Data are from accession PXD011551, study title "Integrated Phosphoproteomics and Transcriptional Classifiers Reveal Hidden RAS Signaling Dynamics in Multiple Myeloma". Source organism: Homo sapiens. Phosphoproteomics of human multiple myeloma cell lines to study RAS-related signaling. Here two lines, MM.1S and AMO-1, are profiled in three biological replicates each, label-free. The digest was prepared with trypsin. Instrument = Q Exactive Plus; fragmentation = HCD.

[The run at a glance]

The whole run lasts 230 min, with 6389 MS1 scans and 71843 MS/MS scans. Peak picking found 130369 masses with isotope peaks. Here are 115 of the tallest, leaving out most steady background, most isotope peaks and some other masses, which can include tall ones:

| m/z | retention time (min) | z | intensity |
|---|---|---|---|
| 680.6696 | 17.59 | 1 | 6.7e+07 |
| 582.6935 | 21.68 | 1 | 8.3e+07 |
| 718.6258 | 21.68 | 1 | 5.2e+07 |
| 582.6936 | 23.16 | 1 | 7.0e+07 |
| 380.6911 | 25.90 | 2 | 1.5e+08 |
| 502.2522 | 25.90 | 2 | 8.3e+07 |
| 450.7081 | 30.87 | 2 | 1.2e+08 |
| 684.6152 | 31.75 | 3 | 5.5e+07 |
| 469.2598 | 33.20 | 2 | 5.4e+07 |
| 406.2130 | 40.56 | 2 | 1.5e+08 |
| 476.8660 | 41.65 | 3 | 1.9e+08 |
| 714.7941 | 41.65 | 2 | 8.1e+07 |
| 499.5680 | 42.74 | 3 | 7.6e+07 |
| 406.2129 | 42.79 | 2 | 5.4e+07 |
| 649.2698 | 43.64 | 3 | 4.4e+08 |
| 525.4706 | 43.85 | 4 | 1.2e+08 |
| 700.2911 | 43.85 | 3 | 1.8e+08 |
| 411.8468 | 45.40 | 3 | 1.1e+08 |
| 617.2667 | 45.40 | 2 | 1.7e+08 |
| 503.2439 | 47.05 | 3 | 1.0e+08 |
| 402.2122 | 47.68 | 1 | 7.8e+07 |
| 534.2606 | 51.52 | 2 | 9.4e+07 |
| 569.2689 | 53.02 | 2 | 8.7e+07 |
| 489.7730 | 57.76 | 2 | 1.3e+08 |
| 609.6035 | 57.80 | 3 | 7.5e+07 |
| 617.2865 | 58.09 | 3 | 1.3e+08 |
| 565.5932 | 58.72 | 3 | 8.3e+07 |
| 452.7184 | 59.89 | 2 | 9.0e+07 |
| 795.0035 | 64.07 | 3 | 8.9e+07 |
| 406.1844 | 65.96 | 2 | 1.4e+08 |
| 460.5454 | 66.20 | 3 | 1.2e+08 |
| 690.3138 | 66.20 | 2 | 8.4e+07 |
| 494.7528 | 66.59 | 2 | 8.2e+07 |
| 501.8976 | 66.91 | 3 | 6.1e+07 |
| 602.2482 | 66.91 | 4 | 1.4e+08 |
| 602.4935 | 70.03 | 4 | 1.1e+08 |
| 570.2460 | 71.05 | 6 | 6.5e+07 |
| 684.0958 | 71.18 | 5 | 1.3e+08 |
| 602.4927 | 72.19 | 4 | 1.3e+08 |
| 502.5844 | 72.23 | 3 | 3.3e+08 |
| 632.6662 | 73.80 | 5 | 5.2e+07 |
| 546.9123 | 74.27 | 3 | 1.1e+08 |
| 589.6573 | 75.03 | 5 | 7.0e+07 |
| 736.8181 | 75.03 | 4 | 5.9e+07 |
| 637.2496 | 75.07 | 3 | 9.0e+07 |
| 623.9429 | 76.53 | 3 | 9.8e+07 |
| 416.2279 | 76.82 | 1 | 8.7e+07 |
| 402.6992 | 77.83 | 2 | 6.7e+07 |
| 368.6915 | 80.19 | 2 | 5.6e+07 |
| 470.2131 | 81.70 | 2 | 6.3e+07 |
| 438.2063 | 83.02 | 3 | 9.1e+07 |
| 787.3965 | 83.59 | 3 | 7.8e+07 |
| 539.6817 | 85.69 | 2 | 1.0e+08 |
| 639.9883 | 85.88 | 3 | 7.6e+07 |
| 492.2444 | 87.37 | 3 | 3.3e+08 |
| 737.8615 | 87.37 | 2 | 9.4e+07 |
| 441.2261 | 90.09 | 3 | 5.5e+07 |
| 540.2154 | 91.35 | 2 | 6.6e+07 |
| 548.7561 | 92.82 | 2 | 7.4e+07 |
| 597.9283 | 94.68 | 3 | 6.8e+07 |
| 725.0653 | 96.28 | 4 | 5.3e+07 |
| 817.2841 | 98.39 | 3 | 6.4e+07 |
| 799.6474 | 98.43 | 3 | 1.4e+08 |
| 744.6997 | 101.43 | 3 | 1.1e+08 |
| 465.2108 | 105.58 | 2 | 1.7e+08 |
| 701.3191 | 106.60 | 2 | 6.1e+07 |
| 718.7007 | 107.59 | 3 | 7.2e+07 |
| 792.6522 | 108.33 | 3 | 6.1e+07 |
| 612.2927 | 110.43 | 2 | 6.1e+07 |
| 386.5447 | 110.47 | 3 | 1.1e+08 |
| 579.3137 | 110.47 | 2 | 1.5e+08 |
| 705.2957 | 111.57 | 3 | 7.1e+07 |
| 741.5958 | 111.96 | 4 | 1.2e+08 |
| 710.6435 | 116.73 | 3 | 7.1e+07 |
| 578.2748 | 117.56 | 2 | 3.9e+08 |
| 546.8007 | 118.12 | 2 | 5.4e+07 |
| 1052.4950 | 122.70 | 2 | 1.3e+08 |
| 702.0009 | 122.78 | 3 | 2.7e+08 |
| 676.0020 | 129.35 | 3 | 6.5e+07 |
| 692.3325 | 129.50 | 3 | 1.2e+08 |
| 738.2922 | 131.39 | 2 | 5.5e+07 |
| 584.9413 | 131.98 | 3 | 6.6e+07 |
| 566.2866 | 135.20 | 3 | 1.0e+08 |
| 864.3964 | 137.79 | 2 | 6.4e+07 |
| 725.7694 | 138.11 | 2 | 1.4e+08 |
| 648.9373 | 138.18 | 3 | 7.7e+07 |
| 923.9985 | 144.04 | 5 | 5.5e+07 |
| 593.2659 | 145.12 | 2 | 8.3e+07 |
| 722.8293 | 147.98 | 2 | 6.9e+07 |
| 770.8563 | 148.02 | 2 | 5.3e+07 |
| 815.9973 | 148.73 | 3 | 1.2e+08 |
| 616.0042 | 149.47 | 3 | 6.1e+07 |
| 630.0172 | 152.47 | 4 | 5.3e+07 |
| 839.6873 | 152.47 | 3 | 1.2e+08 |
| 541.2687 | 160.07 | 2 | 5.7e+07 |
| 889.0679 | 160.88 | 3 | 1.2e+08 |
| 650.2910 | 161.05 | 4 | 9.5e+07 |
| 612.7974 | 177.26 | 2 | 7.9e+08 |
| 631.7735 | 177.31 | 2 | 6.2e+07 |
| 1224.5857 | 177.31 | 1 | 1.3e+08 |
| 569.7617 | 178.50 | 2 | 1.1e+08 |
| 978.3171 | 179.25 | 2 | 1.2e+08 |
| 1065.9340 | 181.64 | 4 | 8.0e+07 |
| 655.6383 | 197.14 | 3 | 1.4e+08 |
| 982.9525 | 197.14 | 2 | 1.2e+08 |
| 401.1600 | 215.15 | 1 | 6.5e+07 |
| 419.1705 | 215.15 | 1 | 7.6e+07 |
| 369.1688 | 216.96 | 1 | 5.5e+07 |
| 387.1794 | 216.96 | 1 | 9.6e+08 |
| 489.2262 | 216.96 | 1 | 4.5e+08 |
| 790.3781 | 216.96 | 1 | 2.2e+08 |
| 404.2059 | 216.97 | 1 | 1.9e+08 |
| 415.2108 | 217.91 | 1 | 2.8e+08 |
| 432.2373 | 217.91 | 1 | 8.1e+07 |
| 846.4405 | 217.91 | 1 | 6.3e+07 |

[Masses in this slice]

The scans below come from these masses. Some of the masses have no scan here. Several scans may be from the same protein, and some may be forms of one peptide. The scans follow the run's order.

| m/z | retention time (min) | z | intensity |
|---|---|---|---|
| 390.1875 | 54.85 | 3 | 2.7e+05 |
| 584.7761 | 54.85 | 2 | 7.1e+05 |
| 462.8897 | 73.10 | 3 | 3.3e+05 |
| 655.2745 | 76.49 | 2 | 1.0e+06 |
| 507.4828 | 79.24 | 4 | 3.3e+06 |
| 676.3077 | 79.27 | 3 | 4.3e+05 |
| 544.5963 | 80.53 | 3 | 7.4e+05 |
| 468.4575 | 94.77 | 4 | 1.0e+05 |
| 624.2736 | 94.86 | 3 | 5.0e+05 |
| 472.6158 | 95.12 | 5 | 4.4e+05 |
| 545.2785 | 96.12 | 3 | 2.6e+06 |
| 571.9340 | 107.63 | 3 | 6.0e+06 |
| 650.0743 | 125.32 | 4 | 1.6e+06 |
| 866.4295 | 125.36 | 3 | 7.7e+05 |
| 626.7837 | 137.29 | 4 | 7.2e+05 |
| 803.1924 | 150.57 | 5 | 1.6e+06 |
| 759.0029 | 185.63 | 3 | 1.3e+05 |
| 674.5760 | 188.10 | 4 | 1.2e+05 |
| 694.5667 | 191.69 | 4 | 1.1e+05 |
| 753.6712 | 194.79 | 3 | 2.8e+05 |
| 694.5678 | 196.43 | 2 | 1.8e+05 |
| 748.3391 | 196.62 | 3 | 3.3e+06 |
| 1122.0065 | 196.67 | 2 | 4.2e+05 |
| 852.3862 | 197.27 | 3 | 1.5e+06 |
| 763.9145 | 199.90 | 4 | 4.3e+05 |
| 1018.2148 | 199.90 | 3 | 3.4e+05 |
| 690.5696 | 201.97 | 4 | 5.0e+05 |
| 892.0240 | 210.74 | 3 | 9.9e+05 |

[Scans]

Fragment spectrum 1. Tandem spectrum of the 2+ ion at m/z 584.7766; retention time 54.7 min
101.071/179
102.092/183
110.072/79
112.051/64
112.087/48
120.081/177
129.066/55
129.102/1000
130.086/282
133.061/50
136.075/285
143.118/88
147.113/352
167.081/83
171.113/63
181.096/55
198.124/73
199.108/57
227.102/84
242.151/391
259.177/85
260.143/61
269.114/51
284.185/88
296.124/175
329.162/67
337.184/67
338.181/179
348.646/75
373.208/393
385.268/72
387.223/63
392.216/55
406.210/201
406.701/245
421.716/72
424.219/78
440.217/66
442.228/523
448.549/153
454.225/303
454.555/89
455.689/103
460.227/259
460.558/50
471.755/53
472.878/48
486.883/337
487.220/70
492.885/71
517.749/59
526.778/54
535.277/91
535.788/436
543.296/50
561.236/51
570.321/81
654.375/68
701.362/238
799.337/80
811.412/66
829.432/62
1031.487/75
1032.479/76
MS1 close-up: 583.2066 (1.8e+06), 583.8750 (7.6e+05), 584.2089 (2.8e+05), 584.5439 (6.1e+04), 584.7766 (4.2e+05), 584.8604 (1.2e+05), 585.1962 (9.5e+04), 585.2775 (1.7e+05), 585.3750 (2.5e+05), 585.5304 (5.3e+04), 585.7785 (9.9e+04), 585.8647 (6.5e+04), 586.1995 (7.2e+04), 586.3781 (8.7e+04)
Hits: {"AGLQMKS[+79.9663]PEK": "99%"}
Protein: Pygopus homolog 2 (PYGO2, Q9BRQ0)
Peaks accounted for: 129.102: y1-H2O; 442.228: y4-H3PO4; 535.788: parent-H3PO4²⁺; 373.208: y3; 242.151: b3; 147.113: y1; 130.086: y1-NH3; 701.362: y6-H3PO4; 101.071: a2; 455.689: y7-NH3²⁺; 570.321: y5-H3PO4; 799.337: y6; 829.432: y7-H3PO4; 129.066: b2; 471.755: y8-H3PO4²⁺

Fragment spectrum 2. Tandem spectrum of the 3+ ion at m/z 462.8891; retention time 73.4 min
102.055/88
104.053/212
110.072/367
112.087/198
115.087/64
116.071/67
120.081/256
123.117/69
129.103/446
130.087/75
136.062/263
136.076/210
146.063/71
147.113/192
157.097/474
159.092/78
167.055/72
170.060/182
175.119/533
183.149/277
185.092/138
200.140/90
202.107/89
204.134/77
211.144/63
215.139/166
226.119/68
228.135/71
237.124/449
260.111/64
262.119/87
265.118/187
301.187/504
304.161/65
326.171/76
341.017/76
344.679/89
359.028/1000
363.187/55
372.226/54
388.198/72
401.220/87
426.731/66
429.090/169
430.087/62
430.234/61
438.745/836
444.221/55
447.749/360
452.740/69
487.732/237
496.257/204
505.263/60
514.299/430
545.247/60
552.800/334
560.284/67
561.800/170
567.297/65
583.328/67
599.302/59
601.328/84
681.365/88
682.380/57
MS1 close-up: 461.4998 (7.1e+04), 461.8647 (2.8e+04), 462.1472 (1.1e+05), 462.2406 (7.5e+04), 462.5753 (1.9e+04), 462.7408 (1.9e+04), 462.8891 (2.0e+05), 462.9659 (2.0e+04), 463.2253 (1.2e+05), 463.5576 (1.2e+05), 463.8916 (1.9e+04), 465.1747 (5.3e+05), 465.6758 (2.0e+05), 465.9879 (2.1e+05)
Hits: {"SPLDHRS[+79.9663]PLER": "99%"}
Protein: Chromodomain-helicase-DNA-binding protein 2 (CHD2, O14647)
Peaks accounted for: 438.745: y7-H3PO4²⁺; 175.119: y1; 157.097: a2; 514.299: y4; 110.072: imm. H; 552.800: y9-H3PO4²⁺; 487.732: y7²⁺; 496.257: y8-H3PO4²⁺; 112.087: imm. R-NH3; 185.092: b2; 344.679: b6-H2O²⁺; 102.055: imm. E; 601.328: y10-H3PO4²⁺; 326.171: PLD internal; 388.198: b7-H3PO4²⁺; 304.161: y2; 430.234: parent-H3PO4³⁺; 545.247: y8²⁺

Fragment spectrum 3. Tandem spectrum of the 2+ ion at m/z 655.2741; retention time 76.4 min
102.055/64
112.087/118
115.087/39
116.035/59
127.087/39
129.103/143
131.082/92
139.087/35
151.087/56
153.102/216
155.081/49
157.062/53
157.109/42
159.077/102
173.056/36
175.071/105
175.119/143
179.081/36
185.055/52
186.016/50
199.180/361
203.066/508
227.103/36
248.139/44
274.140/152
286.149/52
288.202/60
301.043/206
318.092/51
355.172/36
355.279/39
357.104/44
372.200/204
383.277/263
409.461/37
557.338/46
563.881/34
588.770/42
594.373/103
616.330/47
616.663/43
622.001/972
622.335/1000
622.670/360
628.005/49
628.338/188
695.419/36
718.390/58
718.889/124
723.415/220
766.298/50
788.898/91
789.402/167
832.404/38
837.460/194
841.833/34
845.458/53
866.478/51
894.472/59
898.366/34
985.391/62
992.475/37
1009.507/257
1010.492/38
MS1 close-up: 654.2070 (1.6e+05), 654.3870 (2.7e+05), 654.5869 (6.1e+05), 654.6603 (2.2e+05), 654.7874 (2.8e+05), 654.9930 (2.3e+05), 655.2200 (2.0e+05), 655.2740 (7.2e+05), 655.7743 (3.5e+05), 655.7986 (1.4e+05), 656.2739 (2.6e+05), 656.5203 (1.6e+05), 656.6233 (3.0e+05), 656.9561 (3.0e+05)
Hits: {"LIRGPGENGDDS[+79.9663]": "99%"}
Protein: Twinfilin-2 (TWF2, Q6IBS0)
Peaks accounted for: 203.066: y2-H3PO4; 199.180: a2; 383.277: b3; 1009.507: b10; 723.415: b7; 301.043: y2; 837.460: b8; 112.087: imm. R-NH3; 594.373: b6; 102.055: imm. E; 985.391: y10-H3PO4; 894.472: b9; 318.092: y3-H3PO4; 186.016: y1; 355.279: a3; 992.475: b10-NH3; 695.419: a7

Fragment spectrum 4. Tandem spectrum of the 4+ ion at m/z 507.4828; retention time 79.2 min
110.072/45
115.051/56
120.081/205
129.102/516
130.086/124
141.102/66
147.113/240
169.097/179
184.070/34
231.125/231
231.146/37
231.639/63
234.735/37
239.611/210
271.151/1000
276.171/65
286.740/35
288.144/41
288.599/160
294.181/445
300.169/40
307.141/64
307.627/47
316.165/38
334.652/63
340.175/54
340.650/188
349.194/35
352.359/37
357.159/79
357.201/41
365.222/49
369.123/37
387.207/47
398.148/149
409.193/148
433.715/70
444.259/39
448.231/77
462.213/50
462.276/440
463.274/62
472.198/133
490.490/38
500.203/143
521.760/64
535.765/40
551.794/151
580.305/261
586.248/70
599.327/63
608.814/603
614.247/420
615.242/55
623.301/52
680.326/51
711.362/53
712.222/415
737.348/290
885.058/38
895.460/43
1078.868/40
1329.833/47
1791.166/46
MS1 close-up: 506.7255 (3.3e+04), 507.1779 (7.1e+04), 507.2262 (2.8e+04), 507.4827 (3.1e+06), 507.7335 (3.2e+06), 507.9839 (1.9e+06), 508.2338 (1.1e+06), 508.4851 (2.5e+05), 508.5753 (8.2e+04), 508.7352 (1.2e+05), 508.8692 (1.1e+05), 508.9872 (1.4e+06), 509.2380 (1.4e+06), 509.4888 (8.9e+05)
Hits: {"RNS[+79.9663]C[+57.0215]NVGGGGGGFKHPAFK": "99%"}
Protein: 7SK snRNA methylphosphate capping enzyme (MEPCE, Q7L2J0)
Peaks accounted for: 271.151: b2; 608.814: y13²⁺; 129.102: y1-H2O; 294.181: y2; 462.276: y4; 614.247: b5-H3PO4; 712.222: b5; 580.305: y12²⁺; 147.113: y1; 120.081: imm. F; 169.097: PA internal; 551.794: y11²⁺; 500.203: b4-H3PO4; 130.086: y1-NH3; 357.159: b6-H3PO4²⁺; 141.102: PA-CO internal; 276.171: y2-H2O; 599.327: y5; 231.639: y4²⁺; 115.051: GG internal; 340.175: b3-H3PO4; 365.222: y3; 307.627: b5-H3PO4²⁺; 387.207: y12³⁺; 110.072: imm. H; 300.169: y5²⁺; 444.259: y4-H2O; 316.165: PAF internal; 349.194: y10³⁺

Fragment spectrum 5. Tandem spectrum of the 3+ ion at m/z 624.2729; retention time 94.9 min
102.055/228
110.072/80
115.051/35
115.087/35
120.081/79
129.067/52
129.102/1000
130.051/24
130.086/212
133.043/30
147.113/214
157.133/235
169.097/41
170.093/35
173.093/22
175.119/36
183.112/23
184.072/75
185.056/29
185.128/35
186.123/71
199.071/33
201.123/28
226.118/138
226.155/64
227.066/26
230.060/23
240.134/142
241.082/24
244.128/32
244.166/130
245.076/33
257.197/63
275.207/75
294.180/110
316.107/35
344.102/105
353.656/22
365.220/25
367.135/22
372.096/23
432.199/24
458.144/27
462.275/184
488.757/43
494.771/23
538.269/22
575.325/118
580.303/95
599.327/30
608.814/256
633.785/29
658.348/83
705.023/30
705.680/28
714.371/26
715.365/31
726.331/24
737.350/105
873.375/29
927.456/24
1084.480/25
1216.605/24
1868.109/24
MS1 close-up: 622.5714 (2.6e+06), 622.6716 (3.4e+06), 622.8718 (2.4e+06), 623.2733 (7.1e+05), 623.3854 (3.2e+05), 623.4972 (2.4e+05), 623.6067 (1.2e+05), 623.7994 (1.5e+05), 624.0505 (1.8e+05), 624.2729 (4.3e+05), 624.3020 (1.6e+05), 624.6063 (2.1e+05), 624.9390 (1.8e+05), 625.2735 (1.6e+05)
Against scan 4, this peptide measures about 156.11 Da lighter. Shared peaks include that scan's y1, y2, y3, y4, y5, y12²⁺ and y13²⁺.
Hits: {"NS[+79.9663]C[+57.0215]NVGGGGGGFKHPAFK": "99%"}
Protein: 7SK snRNA methylphosphate capping enzyme (MEPCE, Q7L2J0)
Peaks accounted for: 129.102: y1-H2O; 608.814: y13²⁺; 147.113: y1; 130.086: y1-NH3; 462.275: y4; 294.180: y2; 344.102: b3-H3PO4; 580.303: y12²⁺; 658.348: y14²⁺; 110.072: imm. H; 120.081: imm. F; 184.072: b2-H3PO4; 715.365: y15²⁺; 599.327: y5; 133.043: imm. C(cam); 458.144: b4-H3PO4; 365.220: y3; 1216.605: y13; 494.771: y9²⁺; 183.112: y3²⁺

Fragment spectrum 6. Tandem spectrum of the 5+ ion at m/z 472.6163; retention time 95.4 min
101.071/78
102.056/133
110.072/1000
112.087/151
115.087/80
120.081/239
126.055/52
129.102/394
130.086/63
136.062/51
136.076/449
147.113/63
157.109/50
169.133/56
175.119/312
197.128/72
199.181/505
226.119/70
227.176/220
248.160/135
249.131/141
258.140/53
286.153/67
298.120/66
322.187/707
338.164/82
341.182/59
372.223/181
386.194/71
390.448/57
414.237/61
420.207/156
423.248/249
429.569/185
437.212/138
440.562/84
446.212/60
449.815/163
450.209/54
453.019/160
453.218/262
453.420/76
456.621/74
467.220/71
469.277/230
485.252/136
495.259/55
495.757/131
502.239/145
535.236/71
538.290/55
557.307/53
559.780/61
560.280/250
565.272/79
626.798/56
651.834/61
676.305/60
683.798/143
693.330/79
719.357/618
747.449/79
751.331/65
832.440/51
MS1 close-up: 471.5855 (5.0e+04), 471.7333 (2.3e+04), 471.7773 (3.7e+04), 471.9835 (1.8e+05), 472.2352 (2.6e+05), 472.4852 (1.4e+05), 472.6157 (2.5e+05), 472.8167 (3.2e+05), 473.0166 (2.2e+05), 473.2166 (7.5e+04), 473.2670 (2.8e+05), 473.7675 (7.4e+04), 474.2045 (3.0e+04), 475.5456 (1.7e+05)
Hits: {"RRS[+79.9663]DEFRPQNYHQQDFR": "95%"}
Protein: Chromodomain-helicase-DNA-binding protein 2 (CHD2, O14647)
Peaks accounted for: 110.072: imm. H; 322.187: y2; 136.076: imm. Y; 175.119: y1; 453.218: parent-H3PO4⁵⁺ 13C; 120.081: imm. F; 453.019: parent-H3PO4⁵⁺; 112.087: imm. R-NH3; 683.798: b10²⁺; 249.131: b4-H3PO4²⁺; 437.212: y3; 102.056: imm. E; 338.164: y5-H2O²⁺; 565.272: y4; 693.330: y5; 101.071: imm. Q; 453.420: parent-H3PO4⁵⁺ 13C2; 298.120: b4²⁺; 676.305: y5-NH3; 157.109: b2²⁺

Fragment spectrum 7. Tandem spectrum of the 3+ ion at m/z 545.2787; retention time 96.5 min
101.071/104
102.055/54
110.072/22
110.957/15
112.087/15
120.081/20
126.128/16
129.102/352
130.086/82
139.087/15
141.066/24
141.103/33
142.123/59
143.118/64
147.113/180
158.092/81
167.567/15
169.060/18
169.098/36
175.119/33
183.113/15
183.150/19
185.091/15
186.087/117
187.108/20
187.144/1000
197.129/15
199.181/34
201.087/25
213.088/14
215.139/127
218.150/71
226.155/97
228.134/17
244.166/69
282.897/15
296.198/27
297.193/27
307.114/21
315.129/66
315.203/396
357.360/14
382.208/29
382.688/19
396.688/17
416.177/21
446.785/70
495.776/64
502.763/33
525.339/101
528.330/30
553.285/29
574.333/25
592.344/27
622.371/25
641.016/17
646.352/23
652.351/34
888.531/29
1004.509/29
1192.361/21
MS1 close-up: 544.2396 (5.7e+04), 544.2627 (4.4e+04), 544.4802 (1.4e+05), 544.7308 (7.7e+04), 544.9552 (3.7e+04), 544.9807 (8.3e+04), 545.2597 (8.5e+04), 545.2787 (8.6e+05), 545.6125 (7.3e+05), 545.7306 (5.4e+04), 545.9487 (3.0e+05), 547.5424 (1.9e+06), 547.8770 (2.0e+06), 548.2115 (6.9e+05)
Hits: {"TLNAETPKSS[+79.9663]PLPAK": "80%", "TLNAETPKS[+79.9663]SPLPAK": "15%"}
The doubt is over which residue is modified.
Protein: 7SK snRNA methylphosphate capping enzyme (MEPCE, Q7L2J0)
Peaks accounted for under the best match: 187.144: a2; 315.203: y3; 129.102: y1-H2O; 147.113: y1; 215.139: b2; 186.087: NA internal; 525.339: y5; 226.155: PK internal; 130.086: y1-NH3; 158.092: NA-CO internal; 218.150: y2; 315.129: NAE internal; 102.055: imm. E; 169.098: PA internal; 141.103: PA-CO internal; 502.763: y9²⁺; 1004.509: y9; 553.285: y10²⁺; 382.208: b4-H2O; 297.193: y3-H2O; 201.087: AE internal; 416.177: NAET internal; 228.134: LN internal; 197.129: b2-H2O

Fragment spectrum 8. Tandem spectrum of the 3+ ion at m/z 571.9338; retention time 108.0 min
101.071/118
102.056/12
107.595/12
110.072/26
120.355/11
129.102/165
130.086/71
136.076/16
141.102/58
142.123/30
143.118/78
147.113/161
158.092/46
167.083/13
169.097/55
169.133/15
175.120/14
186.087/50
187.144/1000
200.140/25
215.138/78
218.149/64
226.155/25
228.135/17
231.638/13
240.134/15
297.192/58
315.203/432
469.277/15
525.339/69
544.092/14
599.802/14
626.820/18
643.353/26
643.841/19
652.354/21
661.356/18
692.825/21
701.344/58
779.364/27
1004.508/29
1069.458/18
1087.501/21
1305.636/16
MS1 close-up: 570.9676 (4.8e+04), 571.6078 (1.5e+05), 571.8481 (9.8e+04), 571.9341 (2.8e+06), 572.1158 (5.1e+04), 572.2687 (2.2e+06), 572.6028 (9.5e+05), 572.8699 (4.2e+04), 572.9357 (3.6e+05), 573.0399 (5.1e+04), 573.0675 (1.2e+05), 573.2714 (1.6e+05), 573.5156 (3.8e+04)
Hits: {"TLNAET[+79.9663]PKSS[+79.9663]PLPAK": "80%", "TLNAET[+79.9663]PKS[+79.9663]SPLPAK": "15%"}
The doubt is over which residue is modified.
Protein: 7SK snRNA methylphosphate capping enzyme (MEPCE, Q7L2J0)
Peaks accounted for under the best match: 187.144: a2; 315.203: y3; 129.102: y1-H2O; 147.113: y1; 215.138: b2; 130.086: y1-NH3; 525.339: y5; 218.149: y2; 701.344: y13-H3PO4²⁺; 141.102: PA-CO internal; 297.192: y3-H2O; 169.097: PA internal; 186.087: NA internal; 158.092: NA-CO internal; 1004.508: y9; 779.364: y7; 226.155: PK internal; 200.140: y2-H2O; 228.135: LN internal; 102.056: imm. E

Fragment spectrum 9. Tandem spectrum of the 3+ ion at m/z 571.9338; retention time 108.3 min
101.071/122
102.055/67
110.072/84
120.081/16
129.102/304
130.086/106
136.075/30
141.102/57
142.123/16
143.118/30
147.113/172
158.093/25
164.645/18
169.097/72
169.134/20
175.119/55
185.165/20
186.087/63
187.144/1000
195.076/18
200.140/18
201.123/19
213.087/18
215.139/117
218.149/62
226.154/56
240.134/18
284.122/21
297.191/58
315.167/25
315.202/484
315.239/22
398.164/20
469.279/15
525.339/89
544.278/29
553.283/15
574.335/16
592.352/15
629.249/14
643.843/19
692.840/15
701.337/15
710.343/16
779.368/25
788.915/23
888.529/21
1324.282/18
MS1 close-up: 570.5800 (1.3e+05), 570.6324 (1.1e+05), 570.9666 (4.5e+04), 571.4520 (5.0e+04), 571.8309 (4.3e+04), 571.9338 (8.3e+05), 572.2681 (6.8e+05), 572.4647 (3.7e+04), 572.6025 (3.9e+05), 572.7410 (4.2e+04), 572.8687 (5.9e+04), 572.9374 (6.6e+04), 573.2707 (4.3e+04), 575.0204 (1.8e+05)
Hits: {"TLNAET[+79.9663]PKSS[+79.9663]PLPAK": "80%", "TLNAET[+79.9663]PKS[+79.9663]SPLPAK": "15%"}
The doubt is over which residue is modified.
Protein: 7SK snRNA methylphosphate capping enzyme (MEPCE, Q7L2J0)
Peaks accounted for under the best match: 187.144: a2; 315.202: y3; 129.102: y1-H2O; 147.113: y1; 215.139: b2; 130.086: y1-NH3; 525.339: y5; 169.097: PA internal; 102.055: imm. E; 186.087: NA internal; 218.149: y2; 297.191: y3-H2O; 141.102: PA-CO internal; 226.154: PK internal; 544.278: y10-H3PO4²⁺; 779.368: y7; 158.093: NA-CO internal; 201.123: y2-NH3; 200.140: y2-H2O; 701.337: y13-H3PO4²⁺

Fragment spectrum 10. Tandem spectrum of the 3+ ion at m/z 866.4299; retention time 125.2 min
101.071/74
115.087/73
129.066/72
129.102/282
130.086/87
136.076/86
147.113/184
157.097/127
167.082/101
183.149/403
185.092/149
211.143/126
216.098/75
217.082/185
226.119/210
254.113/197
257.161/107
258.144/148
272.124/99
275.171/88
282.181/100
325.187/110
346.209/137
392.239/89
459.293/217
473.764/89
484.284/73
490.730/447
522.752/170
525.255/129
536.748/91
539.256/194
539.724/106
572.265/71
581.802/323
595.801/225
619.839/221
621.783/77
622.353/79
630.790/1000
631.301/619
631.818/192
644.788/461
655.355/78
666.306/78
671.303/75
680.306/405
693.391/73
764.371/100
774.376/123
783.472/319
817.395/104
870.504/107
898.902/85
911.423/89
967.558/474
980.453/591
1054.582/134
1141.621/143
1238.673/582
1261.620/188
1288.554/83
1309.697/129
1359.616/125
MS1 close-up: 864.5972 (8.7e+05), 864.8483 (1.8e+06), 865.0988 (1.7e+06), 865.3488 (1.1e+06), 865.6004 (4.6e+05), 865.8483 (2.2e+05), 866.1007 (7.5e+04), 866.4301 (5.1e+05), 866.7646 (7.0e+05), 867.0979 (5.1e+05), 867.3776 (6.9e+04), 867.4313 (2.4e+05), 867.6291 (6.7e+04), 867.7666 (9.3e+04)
Hits: {"TDSQSVRHS[+79.9663]PIAPSSPSPQVLAQK": "95%"}
Protein: Inner centromere protein (INCENP, Q9NQS7)
Peaks accounted for: 980.453: b9-H3PO4; 1238.673: y12; 967.558: y9; 644.788: b11²⁺; 490.730: b9-H3PO4²⁺; 680.306: b12²⁺; 183.149: PI-CO internal; 783.472: y7; 129.102: y1-H2O; 595.801: b11-H3PO4²⁺; 619.839: y12²⁺; 459.293: y4; 226.119: PQ internal; 254.113: PSS-H2O internal; 539.256: b10-H3PO4²⁺; 1261.620: b12-H3PO4; 217.082: b2; 147.113: y1; 185.092: PS internal; 258.144: y2-NH3; 1141.621: y11; 346.209: y3; 1054.582: y10; 157.097: PS-CO internal; 211.143: PI internal; 1359.616: b12; 774.376: b7; 325.187: PQV internal; 870.504: y8; 257.161: y2-H2O; 539.724: b9²⁺; 167.082: PS-H2O internal; 282.181: PIA internal; 272.124: PSS internal; 392.239: y7²⁺; 275.171: y2; 130.086: y1-NH3; 898.902: b17-H2O²⁺; 622.353: PSPQVL internal; 655.355: y13²⁺; 671.303: b12-H2O²⁺; 216.098: SQ internal; 101.071: imm. Q; 484.284: y9²⁺

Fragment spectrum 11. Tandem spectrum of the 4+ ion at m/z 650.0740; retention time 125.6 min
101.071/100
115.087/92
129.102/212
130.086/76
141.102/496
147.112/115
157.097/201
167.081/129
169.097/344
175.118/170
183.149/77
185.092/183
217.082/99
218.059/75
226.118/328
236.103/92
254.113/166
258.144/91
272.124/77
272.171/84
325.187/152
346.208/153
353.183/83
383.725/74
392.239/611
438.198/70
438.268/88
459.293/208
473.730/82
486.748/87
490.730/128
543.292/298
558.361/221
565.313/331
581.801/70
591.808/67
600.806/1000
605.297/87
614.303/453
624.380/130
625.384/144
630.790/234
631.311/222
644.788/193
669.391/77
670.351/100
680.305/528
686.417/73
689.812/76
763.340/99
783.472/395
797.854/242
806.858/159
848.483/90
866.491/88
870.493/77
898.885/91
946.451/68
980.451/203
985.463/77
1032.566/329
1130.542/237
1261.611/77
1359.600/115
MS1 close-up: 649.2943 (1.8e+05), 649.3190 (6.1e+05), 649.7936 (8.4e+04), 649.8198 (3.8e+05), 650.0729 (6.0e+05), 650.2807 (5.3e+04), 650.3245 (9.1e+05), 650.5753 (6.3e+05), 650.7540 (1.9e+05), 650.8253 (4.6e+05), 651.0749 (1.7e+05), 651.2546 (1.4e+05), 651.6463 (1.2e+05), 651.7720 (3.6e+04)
Hits: {"TDSQSVRHS[+79.9663]PIAPSSPSPQVLAQK": "45%", "TDS[+79.9663]QSVRHSPIAPSSPSPQVLAQK": "25%", "TDSQS[+79.9663]VRHSPIAPSSPSPQVLAQK": "15%"}
The doubt is over which residue is modified.
Protein: Inner centromere protein (INCENP, Q9NQS7)
Peaks accounted for under the best match: 392.239: y7²⁺; 680.305: b12²⁺; 783.472: y7; 631.311: b12-H3PO4²⁺; 558.361: y5; 129.102: y1-H2O; 459.293: y4; 980.451: b9-H3PO4; 644.788: b11²⁺; 254.113: PSS-H2O internal; 806.858: b15-H2O²⁺; 346.208: y3; 325.187: PQV internal; 490.730: b9-H3PO4²⁺; 147.112: y1; 1359.600: b12; 101.071: imm. Q; 763.340: b14-H2O²⁺; 217.082: b2; 258.144: y2-NH3; 438.268: PQVL internal; 272.124: PSS internal; 870.493: y8; 669.391: y6-NH3; 130.086: y1-NH3; 383.725: y7-NH3²⁺; 686.417: y6

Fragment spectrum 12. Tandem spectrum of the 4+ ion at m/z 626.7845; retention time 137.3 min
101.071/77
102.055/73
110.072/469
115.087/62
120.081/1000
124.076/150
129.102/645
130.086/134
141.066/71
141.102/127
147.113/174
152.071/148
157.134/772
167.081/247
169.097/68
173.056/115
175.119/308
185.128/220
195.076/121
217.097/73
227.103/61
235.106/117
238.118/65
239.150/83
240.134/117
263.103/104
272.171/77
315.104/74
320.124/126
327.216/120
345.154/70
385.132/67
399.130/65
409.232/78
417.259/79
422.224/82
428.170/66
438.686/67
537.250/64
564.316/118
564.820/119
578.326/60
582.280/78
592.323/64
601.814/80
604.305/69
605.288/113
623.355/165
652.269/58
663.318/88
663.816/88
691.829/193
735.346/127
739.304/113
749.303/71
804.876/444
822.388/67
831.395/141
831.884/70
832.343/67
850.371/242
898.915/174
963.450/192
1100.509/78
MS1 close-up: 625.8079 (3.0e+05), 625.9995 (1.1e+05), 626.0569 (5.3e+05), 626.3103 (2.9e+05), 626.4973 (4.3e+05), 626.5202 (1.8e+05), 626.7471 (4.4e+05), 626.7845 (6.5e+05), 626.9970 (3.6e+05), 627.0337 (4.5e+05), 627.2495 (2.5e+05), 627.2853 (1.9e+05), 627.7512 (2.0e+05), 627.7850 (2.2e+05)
Hits: {"AIFDGAST[+79.9663]PTHHLSLHSDDSSTK": "55%", "AIFDGAS[+79.9663]TPTHHLSLHSDDSSTK": "30%"}
The doubt is over which residue is modified.
Protein: Cerebral cavernous malformations 2 protein (CCM2, Q9BSQ5)
Peaks accounted for under the best match: 120.081: imm. F; 157.134: a2; 129.102: y1-H2O; 110.072: imm. H; 185.128: b2; 147.113: y1; 831.395: y15²⁺; 130.086: y1-NH3; 320.124: FDG internal; 739.304: y7; 663.816: y12²⁺; 422.224: y4; 822.388: y15-H2O²⁺; 438.686: y8²⁺; 537.250: y5; 652.269: y6

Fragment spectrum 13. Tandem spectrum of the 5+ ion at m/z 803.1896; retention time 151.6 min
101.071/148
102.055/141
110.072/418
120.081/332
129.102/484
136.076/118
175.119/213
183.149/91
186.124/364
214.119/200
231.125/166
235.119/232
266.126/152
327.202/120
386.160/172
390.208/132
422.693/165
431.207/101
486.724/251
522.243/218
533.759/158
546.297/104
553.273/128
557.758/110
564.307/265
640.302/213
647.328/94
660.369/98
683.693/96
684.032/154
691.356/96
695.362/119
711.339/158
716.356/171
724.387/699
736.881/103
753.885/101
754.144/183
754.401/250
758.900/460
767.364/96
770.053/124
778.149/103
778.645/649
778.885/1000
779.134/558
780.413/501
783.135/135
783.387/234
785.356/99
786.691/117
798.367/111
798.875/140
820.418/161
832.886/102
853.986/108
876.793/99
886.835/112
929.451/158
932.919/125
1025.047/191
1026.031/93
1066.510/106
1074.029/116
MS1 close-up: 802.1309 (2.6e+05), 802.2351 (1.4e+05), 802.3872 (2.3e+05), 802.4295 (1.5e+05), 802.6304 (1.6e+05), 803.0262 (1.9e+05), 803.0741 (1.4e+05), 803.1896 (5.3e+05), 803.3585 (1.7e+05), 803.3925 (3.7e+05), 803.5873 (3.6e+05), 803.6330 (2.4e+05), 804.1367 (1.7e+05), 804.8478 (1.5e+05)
Hits: {"GQHHQQQQAAGGSESHPVPPTAPLT[+79.9663]PLLHGEGASQQPR isolated at M+1": "85%"}
Protein: 7SK snRNA methylphosphate capping enzyme (MEPCE, Q7L2J0)
Peaks accounted for: 110.072: imm. H; 486.724: b8²⁺; 783.387: parent-H3PO4⁵⁺; 522.243: b9²⁺; 175.119: y1; 1025.047: y20-H3PO4²⁺; 716.356: y20³⁺; 422.693: b7²⁺; 533.759: y10²⁺; 929.451: y9; 101.071: imm. Q; 102.055: imm. E; 932.919: b18²⁺; 695.362: y13²⁺; 1074.029: y20²⁺; 557.758: b10²⁺; 1066.510: y10; 736.881: y14-H3PO4²⁺

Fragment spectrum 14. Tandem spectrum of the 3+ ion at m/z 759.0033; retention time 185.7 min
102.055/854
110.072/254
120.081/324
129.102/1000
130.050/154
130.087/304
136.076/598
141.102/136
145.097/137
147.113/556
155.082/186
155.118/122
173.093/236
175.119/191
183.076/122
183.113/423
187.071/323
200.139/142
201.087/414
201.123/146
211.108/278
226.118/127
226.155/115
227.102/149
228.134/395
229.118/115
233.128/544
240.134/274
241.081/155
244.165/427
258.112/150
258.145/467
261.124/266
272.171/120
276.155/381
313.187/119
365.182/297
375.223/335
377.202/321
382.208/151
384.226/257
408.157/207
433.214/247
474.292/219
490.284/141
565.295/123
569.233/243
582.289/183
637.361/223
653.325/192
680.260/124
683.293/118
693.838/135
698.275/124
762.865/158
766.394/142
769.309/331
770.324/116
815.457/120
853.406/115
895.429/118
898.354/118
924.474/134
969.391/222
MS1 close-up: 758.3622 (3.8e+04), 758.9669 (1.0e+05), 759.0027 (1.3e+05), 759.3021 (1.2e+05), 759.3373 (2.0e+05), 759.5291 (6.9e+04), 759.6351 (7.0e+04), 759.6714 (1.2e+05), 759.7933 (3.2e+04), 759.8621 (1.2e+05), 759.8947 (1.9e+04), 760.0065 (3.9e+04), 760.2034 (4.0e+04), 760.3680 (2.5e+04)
Hits: {"INPYM[+15.9949]SS[+79.9663]PC[+57.0215]HIEM[+15.9949]ILTEK": "60%", "INPYM[+15.9949]S[+79.9663]SPC[+57.0215]HIEM[+15.9949]ILTEK": "20%", "INPY[+79.9663]M[+15.9949]SSPC[+57.0215]HIEM[+15.9949]ILTEK": "5%"}
The doubt is over which residue is modified.
Protein: Large ribosomal subunit protein uL22 (RPL17, P18621)
Peaks accounted for under the best match: 129.102: y1-H2O; 102.055: imm. E; 136.076: imm. Y; 147.113: y1; 258.145: y2-H2O; 228.134: b2; 276.155: y2; 377.202: y3; 130.087: y1-NH3; 211.108: b2-NH3; 110.072: imm. H; 408.157: PYM[+15.9949] internal; 200.139: a2; 490.284: y4; 693.838: y11²⁺; 565.295: y9²⁺; 683.293: y16³⁺

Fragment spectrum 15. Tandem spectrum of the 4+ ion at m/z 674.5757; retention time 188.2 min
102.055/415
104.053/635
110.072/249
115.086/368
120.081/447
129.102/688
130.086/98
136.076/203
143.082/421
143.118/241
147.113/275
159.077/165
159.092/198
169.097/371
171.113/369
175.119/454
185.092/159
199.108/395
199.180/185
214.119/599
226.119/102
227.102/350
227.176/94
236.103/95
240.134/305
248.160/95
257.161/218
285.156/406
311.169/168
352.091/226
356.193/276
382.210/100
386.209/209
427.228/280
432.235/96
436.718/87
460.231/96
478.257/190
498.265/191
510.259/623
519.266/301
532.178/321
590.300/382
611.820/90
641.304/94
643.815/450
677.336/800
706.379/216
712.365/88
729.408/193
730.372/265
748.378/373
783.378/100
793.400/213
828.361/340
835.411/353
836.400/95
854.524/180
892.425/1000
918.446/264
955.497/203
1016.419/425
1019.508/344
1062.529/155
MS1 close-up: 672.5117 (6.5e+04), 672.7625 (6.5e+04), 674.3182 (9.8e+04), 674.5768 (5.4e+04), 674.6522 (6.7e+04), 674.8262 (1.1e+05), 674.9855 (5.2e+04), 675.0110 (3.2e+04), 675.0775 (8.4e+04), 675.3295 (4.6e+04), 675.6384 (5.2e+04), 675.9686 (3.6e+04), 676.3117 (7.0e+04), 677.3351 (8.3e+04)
Hits: {"AAAAAAAATMALAAPSS[+79.9663]PTPESPTM[+15.9949]LTK": "60%", "AAAAAAAATMALAAPSSPT[+79.9663]PESPTM[+15.9949]LTK": "20%", "AAAAAAAATMALAAPS[+79.9663]SPTPESPTM[+15.9949]LTK": "5%"}
The doubt is over which residue is modified.
Protein: Inner centromere protein (INCENP, Q9NQS7)
Peaks accounted for under the best match: 129.102: y1-H2O; 104.053: imm. M; 510.259: y9²⁺; 214.119: b3; 643.815: y12-H3PO4²⁺; 143.082: b2; 102.055: imm. E; 285.156: b4; 115.086: a2; 1019.508: y9; 240.134: AAP internal; 427.228: b6; 356.193: b5; 147.113: y1; 352.091: PSS[+79.9663] internal; 257.161: a4; 706.379: y6; 729.408: y7-CH4SO; 498.265: b7; 478.257: y9-CH4SO²⁺; 783.378: b10-H2O; 130.086: y1-NH3; 248.160: y2

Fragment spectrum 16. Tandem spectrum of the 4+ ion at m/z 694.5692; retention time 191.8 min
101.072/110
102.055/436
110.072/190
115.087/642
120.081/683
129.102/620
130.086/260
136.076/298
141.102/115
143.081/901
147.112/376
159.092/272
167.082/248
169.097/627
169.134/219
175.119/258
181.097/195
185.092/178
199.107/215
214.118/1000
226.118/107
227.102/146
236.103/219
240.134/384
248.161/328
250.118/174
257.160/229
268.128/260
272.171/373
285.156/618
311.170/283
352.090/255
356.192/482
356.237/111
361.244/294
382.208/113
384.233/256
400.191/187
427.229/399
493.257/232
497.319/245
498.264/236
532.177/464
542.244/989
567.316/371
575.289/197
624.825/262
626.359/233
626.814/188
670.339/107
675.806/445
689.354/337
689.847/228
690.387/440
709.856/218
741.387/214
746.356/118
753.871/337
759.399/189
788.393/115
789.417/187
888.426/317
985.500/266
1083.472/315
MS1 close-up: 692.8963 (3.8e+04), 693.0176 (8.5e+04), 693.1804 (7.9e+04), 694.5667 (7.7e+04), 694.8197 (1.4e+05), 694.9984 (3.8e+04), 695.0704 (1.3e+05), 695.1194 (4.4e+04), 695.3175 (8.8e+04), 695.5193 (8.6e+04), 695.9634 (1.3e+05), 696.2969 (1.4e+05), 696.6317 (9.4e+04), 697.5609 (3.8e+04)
Hits: {"AAAAAAAATM[+15.9949]ALAAPSS[+79.9663]PTPES[+79.9663]PTMLTK": "70%", "AAAAAAAATM[+15.9949]ALAAPSSPT[+79.9663]PES[+79.9663]PTMLTK": "20%", "AAAAAAAATM[+15.9949]ALAAPS[+79.9663]SPTPES[+79.9663]PTMLTK": "5%"}
The doubt is over which residue is modified.
Protein: Inner centromere protein (INCENP, Q9NQS7)
Peaks accounted for under the best match: 214.118: b3; 542.244: y9²⁺; 143.081: b2; 115.087: a2; 169.097: AP internal; 129.102: y1-H2O; 285.156: b4; 356.192: b5; 675.806: y12-H3PO4²⁺; 690.387: y6; 102.055: imm. E; 427.229: b6; 240.134: AAP internal; 147.112: y1; 248.161: y2; 888.426: b11; 1083.472: y9; 361.244: y3; 985.500: y9-H3PO4; 130.086: y1-NH3; 352.090: PSS[+79.9663] internal; 167.082: PS-H2O internal; 498.264: b7; 493.257: y9-H3PO4²⁺; 257.160: a4; 199.107: PT internal; 181.097: PT-H2O internal; 759.399: y7-H3PO4; 185.092: PS internal; 227.102: PE internal; 141.102: AP-CO internal

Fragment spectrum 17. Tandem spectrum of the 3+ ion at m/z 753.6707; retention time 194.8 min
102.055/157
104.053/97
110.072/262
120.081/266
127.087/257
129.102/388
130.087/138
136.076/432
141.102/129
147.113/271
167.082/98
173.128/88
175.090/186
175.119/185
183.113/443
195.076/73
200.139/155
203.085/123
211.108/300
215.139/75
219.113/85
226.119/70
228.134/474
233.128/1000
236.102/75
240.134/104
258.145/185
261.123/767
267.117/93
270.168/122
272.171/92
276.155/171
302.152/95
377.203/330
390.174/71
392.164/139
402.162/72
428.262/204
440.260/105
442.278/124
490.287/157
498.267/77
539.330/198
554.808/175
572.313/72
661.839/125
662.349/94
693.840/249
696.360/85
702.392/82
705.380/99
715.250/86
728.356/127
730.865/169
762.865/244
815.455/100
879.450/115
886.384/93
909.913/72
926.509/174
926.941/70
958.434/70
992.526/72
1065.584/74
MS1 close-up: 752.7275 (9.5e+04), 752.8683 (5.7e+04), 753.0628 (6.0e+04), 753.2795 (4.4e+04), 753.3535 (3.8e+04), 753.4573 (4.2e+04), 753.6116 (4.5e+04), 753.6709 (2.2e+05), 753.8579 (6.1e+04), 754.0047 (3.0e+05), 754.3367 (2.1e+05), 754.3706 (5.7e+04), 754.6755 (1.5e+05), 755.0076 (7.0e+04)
Hits: {"INPYMSS[+79.9663]PC[+57.0215]HIEM[+15.9949]ILTEK": "95%"}
Protein: Large ribosomal subunit protein uL22 (RPL17, P18621)
Peaks accounted for: 228.134: b2; 136.076: imm. Y; 129.102: y1-H2O; 377.203: y3; 211.108: b2-NH3; 147.113: y1; 110.072: imm. H; 693.840: y11²⁺; 258.145: y2-H2O; 276.155: y2; 490.287: y4; 102.055: imm. E; 200.139: a2; 392.164: PYM internal; 130.087: y1-NH3; 728.356: y12-H3PO4²⁺; 661.839: y11-CH4SO²⁺; 879.450: y7; 815.455: y7-CH4SO; 104.053: imm. M; 886.384: y14²⁺; 992.526: y8

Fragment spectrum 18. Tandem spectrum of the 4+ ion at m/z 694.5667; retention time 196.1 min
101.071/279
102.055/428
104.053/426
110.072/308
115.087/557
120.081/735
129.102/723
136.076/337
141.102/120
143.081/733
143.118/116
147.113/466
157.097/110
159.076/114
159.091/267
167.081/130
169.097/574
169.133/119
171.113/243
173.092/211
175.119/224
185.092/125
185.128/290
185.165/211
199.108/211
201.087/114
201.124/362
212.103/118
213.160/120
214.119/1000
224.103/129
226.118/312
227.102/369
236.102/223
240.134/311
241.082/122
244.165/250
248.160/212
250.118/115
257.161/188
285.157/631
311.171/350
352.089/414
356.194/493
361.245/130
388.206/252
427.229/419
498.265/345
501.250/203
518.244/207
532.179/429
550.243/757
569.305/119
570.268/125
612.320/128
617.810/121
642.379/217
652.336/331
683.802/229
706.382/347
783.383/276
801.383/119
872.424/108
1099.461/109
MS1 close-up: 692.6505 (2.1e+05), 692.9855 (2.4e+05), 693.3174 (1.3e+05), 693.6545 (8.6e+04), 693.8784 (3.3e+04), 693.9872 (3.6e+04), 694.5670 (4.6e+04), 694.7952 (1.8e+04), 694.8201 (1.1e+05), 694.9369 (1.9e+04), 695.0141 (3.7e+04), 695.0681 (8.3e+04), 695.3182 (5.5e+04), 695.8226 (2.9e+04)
Hits: {"AAAAAAAATMALAAPSS[+79.9663]PTPES[+79.9663]PTM[+15.9949]LTK": "65%", "AAAAAAAATMALAAPSSPT[+79.9663]PES[+79.9663]PTM[+15.9949]LTK": "25%"}
The doubt is over which residue is modified.
Protein: Inner centromere protein (INCENP, Q9NQS7)
Peaks accounted for under the best match: 214.119: b3; 550.243: y9²⁺; 143.081: b2; 129.102: y1-H2O; 285.157: b4; 169.097: AP internal; 115.087: a2; 356.194: b5; 147.113: y1; 102.055: imm. E; 104.053: imm. M; 427.229: b6; 352.089: PSS[+79.9663] internal; 227.102: PE internal; 706.382: y6; 498.265: b7; 652.336: b9-H2O; 240.134: AAP internal; 185.128: AL internal; 783.383: b10-H2O; 388.206: y7-H3PO4²⁺; 171.113: PT-CO internal; 683.802: y12-H3PO4²⁺; 642.379: y6-CH4SO; 248.160: y2; 173.092: AT internal; 199.108: PT internal; 518.244: y9-CH4SO²⁺; 501.250: y9-H3PO4²⁺; 257.161: a4; 361.245: y3; 167.081: PS-H2O internal; 185.092: PS internal; 141.102: AP-CO internal; 569.305: b8; 801.383: b10; 157.097: PS-CO internal; 1099.461: y9; 872.424: b11

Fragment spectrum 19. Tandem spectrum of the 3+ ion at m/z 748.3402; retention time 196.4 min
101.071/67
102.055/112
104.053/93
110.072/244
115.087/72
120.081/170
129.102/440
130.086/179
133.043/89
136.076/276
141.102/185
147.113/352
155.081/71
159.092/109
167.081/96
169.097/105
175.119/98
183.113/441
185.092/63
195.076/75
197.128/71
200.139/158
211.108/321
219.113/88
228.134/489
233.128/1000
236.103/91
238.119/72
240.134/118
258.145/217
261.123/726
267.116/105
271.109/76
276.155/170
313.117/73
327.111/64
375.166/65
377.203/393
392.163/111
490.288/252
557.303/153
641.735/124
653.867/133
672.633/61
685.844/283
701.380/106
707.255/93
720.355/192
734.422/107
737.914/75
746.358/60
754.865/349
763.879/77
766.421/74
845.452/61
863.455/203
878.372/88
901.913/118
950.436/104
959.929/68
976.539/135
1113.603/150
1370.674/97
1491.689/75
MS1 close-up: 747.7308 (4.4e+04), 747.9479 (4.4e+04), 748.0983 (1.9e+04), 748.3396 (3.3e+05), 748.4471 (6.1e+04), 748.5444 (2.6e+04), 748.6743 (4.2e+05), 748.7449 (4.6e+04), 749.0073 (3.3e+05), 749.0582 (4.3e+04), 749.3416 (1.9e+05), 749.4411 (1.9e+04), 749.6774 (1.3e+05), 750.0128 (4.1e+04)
Compared with scan 17, this peptide measures about 15.99 Da lighter. Recurring here: that scan's b2, y1, y2, y3 and y4. Moved by the same mass, divided by the ion's charge: that scan's y7 to 863.455, y8 to 976.539, y11²⁺ to 685.844, y14²⁺ to 878.372.
Hits: {"INPYMSS[+79.9663]PC[+57.0215]HIEMILTEK": "98%"}
Protein: Large ribosomal subunit protein uL22 (RPL17, P18621)
Peaks accounted for: 233.128: PY-CO internal; 261.123: PY internal; 228.134: b2; 129.102: y1-H2O; 377.203: y3; 147.113: y1; 211.108: b2-NH3; 685.844: y11²⁺; 136.076: imm. Y; 490.288: y4; 110.072: imm. H; 258.145: y2-H2O; 863.455: y7; 720.355: y12-H3PO4²⁺; 130.086: y1-NH3; 276.155: y2; 200.139: a2; 557.303: y9²⁺; 1113.603: y9; 976.539: y8; 102.055: imm. E; 392.163: PYM internal; 1370.674: y11; 104.053: imm. M; 133.043: imm. C(cam); 878.372: y14²⁺; 375.166: NPY internal; 845.452: y7-H2O

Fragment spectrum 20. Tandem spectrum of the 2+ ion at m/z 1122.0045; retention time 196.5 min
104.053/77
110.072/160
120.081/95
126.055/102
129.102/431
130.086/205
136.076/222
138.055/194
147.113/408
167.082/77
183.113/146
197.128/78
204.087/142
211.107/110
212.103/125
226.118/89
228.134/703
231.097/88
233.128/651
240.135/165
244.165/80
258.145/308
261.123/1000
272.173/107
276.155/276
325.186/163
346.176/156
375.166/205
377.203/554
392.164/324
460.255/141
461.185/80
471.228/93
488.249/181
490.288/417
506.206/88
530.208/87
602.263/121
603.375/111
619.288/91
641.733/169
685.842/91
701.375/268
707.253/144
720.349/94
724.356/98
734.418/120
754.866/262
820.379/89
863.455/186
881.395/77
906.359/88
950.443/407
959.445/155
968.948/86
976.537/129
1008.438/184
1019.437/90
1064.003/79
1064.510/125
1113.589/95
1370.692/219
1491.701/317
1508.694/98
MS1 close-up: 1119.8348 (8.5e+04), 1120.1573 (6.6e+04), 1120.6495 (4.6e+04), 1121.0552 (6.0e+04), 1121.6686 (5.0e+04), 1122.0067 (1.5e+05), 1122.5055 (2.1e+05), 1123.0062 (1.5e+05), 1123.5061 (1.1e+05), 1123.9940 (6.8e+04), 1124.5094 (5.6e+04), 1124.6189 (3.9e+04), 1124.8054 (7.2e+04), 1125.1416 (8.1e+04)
Same neutral mass as scan 19, in a different charge state and at about the same time. Shared peaks include scan 19's y2, y3, y4, y7, y8, y9, y11 and y11²⁺.
Hits: {"INPYMSS[+79.9663]PC[+57.0215]HIEMILTEK": "90%", "INPYMS[+79.9663]SPC[+57.0215]HIEMILTEK": "5%"}
The doubt is over which residue is modified.
Protein: Large ribosomal subunit protein uL22 (RPL17, P18621)
Peaks accounted for under the best match: 261.123: PY internal; 228.134: b2; 233.128: PY-CO internal; 377.203: y3; 129.102: y1-H2O; 490.288: y4; 147.113: y1; 392.164: PYM internal; 258.145: y2-H2O; 276.155: y2; 136.076: imm. Y; 1370.692: y11; 375.166: NPY internal; 130.086: y1-NH3; 863.455: y7; 1008.438: y16²⁺; 488.249: b4; 325.186: b3; 110.072: imm. H; 959.445: y16-H3PO4²⁺; 460.255: a4; 976.537: y8; 212.103: NP internal; 602.263: b5-NH3; 734.418: y6; 603.375: y5; 211.107: b2-NH3; 1113.589: y9; 720.349: y12-H3PO4²⁺; 471.228: b4-NH3; 619.288: b5; 685.842: y11²⁺; 231.097: TE internal; 506.206: NPYM internal; 104.053: imm. M

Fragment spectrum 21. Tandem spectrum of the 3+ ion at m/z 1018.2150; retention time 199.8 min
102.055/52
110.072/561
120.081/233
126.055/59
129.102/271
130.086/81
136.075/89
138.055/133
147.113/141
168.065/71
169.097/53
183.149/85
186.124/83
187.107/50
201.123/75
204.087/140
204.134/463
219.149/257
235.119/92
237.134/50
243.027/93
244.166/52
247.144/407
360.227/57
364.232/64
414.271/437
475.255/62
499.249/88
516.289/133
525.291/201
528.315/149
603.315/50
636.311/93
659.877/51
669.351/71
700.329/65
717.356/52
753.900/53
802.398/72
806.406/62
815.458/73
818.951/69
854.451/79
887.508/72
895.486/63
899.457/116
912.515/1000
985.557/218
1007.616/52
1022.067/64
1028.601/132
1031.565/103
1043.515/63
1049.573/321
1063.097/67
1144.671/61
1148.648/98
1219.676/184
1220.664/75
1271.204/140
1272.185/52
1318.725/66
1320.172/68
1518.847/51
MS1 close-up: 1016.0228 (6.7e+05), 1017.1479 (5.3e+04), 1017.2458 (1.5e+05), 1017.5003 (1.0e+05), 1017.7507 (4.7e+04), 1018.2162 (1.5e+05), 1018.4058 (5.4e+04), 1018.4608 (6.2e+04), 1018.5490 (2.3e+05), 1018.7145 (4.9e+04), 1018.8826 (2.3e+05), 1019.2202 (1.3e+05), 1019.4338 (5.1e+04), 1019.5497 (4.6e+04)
Hits: {"VFIDQNLS[+79.9663]PGKGVVSLVAVHPSTVNPLGK": "99%"}
Protein: Transcription factor Dp-1 (TFDP1, Q14186)
Peaks accounted for: 912.515: y9; 110.072: imm. H; 204.134: y2; 414.271: y4; 247.144: b2; 1049.573: y10; 129.102: y1-H2O; 219.149: a2; 120.081: imm. F; 985.557: parent-H3PO4³⁺; 525.291: y10²⁺; 1219.676: y12; 528.315: y5; 147.113: y1; 1271.204: b25-H3PO4²⁺; 516.289: y10-H2O²⁺; 1028.601: y21²⁺; 899.457: b8-H3PO4; 1031.565: y10-H2O; 1148.648: y11; 235.119: HP internal; 499.249: PSTVN internal; 186.124: y2-H2O; 130.086: y1-NH3; 201.123: SL internal; 815.458: y8; 887.508: y18²⁺; 802.398: b15-H2O²⁺; 818.951: b16-H3PO4²⁺; 1320.172: b25²⁺; 1063.097: y22-H3PO4²⁺; 700.329: b6-NH3; 1022.067: b20-H3PO4²⁺; 895.486: y9-NH3; 475.255: b4; 360.227: b3; 717.356: b6; 659.877: y13²⁺; 1518.847: y15; 237.134: VH internal; 187.107: y2-NH3; 603.315: b5

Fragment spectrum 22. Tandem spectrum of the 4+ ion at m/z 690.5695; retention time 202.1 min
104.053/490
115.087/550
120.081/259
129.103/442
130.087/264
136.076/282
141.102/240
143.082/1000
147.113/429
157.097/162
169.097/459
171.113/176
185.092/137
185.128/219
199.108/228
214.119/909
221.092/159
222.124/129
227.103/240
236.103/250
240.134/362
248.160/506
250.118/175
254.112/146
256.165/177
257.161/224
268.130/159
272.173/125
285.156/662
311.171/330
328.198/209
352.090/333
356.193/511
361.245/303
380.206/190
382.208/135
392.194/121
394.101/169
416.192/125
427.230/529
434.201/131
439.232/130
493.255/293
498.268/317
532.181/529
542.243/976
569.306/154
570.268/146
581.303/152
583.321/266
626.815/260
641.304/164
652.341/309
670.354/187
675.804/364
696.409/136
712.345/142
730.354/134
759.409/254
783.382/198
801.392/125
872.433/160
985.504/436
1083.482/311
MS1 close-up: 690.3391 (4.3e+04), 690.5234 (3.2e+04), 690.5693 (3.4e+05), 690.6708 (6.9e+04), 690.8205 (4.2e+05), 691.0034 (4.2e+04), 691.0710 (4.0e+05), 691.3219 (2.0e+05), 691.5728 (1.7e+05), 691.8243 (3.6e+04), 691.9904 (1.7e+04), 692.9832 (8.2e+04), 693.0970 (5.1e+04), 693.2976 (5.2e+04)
Hits: {"AAAAAAAATMALAAPSS[+79.9663]PTPES[+79.9663]PTMLTK": "70%", "AAAAAAAATMALAAPSSPT[+79.9663]PES[+79.9663]PTMLTK": "15%", "AAAAAAAATMALAAPSS[+79.9663]PTPESPT[+79.9663]MLTK": "5%"}
The doubt is over which residue is modified.
Protein: Inner centromere protein (INCENP, Q9NQS7)
Peaks accounted for under the best match: 143.082: b2; 542.243: y9²⁺; 214.119: b3; 285.156: b4; 115.087: a2; 427.230: b6; 356.193: b5; 248.160: y2; 104.053: imm. M; 169.097: AP internal; 129.103: y1-H2O; 147.113: y1; 675.804: y12-H3PO4²⁺; 240.134: AAP internal; 352.090: PSS[+79.9663] internal; 498.268: b7; 1083.482: y9; 652.341: b9-H2O; 361.245: y3; 493.255: y9-H3PO4²⁺; 130.087: y1-NH3; 759.409: y7-H3PO4; 141.102: AP-CO internal; 227.103: PE internal; 199.108: PT internal; 257.161: a4; 185.128: AL internal; 328.198: a5; 783.382: b10-H2O; 380.206: y7-H3PO4²⁺; 670.354: b9; 256.165: ALA internal; 171.113: PT-CO internal; 394.101: PES[+79.9663] internal; 157.097: PS-CO internal; 872.433: b11; 569.306: b8; 185.092: PS internal; 801.392: b10

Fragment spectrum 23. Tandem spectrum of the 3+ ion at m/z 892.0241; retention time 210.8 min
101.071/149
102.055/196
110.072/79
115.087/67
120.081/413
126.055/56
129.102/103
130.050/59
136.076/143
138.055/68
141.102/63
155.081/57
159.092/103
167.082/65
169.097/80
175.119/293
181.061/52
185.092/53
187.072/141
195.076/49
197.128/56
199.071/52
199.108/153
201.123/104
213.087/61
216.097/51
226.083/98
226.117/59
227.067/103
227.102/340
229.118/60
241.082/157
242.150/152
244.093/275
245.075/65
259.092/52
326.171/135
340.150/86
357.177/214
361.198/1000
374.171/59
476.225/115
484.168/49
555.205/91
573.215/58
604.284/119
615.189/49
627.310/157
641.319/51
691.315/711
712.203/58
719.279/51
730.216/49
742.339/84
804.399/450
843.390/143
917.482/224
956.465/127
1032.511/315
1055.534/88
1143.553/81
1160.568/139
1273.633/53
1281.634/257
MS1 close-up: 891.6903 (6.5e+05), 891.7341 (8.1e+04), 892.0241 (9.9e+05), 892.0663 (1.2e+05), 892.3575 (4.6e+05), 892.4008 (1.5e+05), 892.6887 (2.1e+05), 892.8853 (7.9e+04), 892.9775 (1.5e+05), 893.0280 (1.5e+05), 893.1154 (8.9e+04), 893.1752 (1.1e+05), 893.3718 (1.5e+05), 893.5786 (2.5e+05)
Hits: not identified

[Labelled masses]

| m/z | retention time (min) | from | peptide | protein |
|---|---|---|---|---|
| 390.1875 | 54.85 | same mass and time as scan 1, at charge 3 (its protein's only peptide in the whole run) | AGLQMKS[+79.9663]PEK | PYGO2 (rests on one peptide) |
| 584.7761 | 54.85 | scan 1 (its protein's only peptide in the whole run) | AGLQMKS[+79.9663]PEK | PYGO2 (rests on one peptide) |
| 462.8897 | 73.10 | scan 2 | SPLDHRS[+79.9663]PLER | CHD2 |
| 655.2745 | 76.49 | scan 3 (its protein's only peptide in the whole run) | LIRGPGENGDDS[+79.9663] | TWF2 (rests on one peptide) |
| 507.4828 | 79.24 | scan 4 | RNS[+79.9663]C[+57.0215]NVGGGGGGFKHPAFK | MEPCE |
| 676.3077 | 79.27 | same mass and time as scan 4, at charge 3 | RNS[+79.9663]C[+57.0215]NVGGGGGGFKHPAFK | MEPCE |
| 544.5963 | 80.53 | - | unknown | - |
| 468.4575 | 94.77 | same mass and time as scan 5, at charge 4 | NS[+79.9663]C[+57.0215]NVGGGGGGFKHPAFK | MEPCE |
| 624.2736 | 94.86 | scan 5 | NS[+79.9663]C[+57.0215]NVGGGGGGFKHPAFK | MEPCE |
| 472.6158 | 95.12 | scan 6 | RRS[+79.9663]DEFRPQNYHQQDFR | CHD2 |
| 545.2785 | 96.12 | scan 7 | TLNAETPKSS[+79.9663]PLPAK (site uncertain) | MEPCE |
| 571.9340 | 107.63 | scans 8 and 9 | TLNAET[+79.9663]PKSS[+79.9663]PLPAK (site uncertain) | MEPCE |
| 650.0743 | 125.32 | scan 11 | TDSQSVRHS[+79.9663]PIAPSSPSPQVLAQK (site uncertain) | INCENP |
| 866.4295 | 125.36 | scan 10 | TDSQSVRHS[+79.9663]PIAPSSPSPQVLAQK | INCENP |
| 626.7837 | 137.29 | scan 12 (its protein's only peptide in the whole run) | AIFDGAST[+79.9663]PTHHLSLHSDDSSTK (site uncertain) | CCM2 (rests on one peptide) |
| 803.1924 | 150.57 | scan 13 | GQHHQQQQAAGGSESHPVPPTAPLT[+79.9663]PLLHGEGASQQPR isolated at M+1 | MEPCE |
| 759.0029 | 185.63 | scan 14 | INPYM[+15.9949]SS[+79.9663]PC[+57.0215]HIEM[+15.9949]ILTEK (site uncertain) | RPL17 |
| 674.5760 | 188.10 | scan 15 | AAAAAAAATMALAAPSS[+79.9663]PTPESPTM[+15.9949]LTK (site uncertain) | INCENP |
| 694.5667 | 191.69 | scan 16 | AAAAAAAATM[+15.9949]ALAAPSS[+79.9663]PTPES[+79.9663]PTMLTK (site uncertain) | INCENP |
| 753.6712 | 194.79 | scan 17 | INPYMSS[+79.9663]PC[+57.0215]HIEM[+15.9949]ILTEK | RPL17 |
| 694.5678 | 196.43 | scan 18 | AAAAAAAATMALAAPSS[+79.9663]PTPES[+79.9663]PTM[+15.9949]LTK (site uncertain) | INCENP |
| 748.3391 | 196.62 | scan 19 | INPYMSS[+79.9663]PC[+57.0215]HIEMILTEK | RPL17 |
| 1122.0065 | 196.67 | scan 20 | INPYMSS[+79.9663]PC[+57.0215]HIEMILTEK (site uncertain) | RPL17 |
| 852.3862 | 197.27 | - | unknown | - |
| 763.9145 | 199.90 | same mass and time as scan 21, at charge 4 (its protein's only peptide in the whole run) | VFIDQNLS[+79.9663]PGKGVVSLVAVHPSTVNPLGK | TFDP1 (rests on one peptide) |
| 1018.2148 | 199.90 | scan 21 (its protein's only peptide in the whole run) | VFIDQNLS[+79.9663]PGKGVVSLVAVHPSTVNPLGK | TFDP1 (rests on one peptide) |
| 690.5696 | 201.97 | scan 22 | AAAAAAAATMALAAPSS[+79.9663]PTPES[+79.9663]PTMLTK (site uncertain) | INCENP |
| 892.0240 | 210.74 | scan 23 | unknown | - |

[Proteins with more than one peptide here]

- Scans 2 and 6: 2 peptides of Chromodomain-helicase-DNA-binding protein 2 (CHD2, O14647). These scans cover residues 1726-1742 and 1801-1811 of its 1828 residues.
- Scans 4, 5, 7, 8, 9 and 13: 4 peptides of 7SK snRNA methylphosphate capping enzyme (MEPCE, Q7L2J0). These scans cover residues 150-168, 208-222 and 267-304 of its 689 residues.
- Scans 10, 11, 15, 16, 18 and 22: 2 peptides of Inner centromere protein (INCENP, Q9NQS7). These scans cover residues 127-154 and 298-321 of its 918 residues.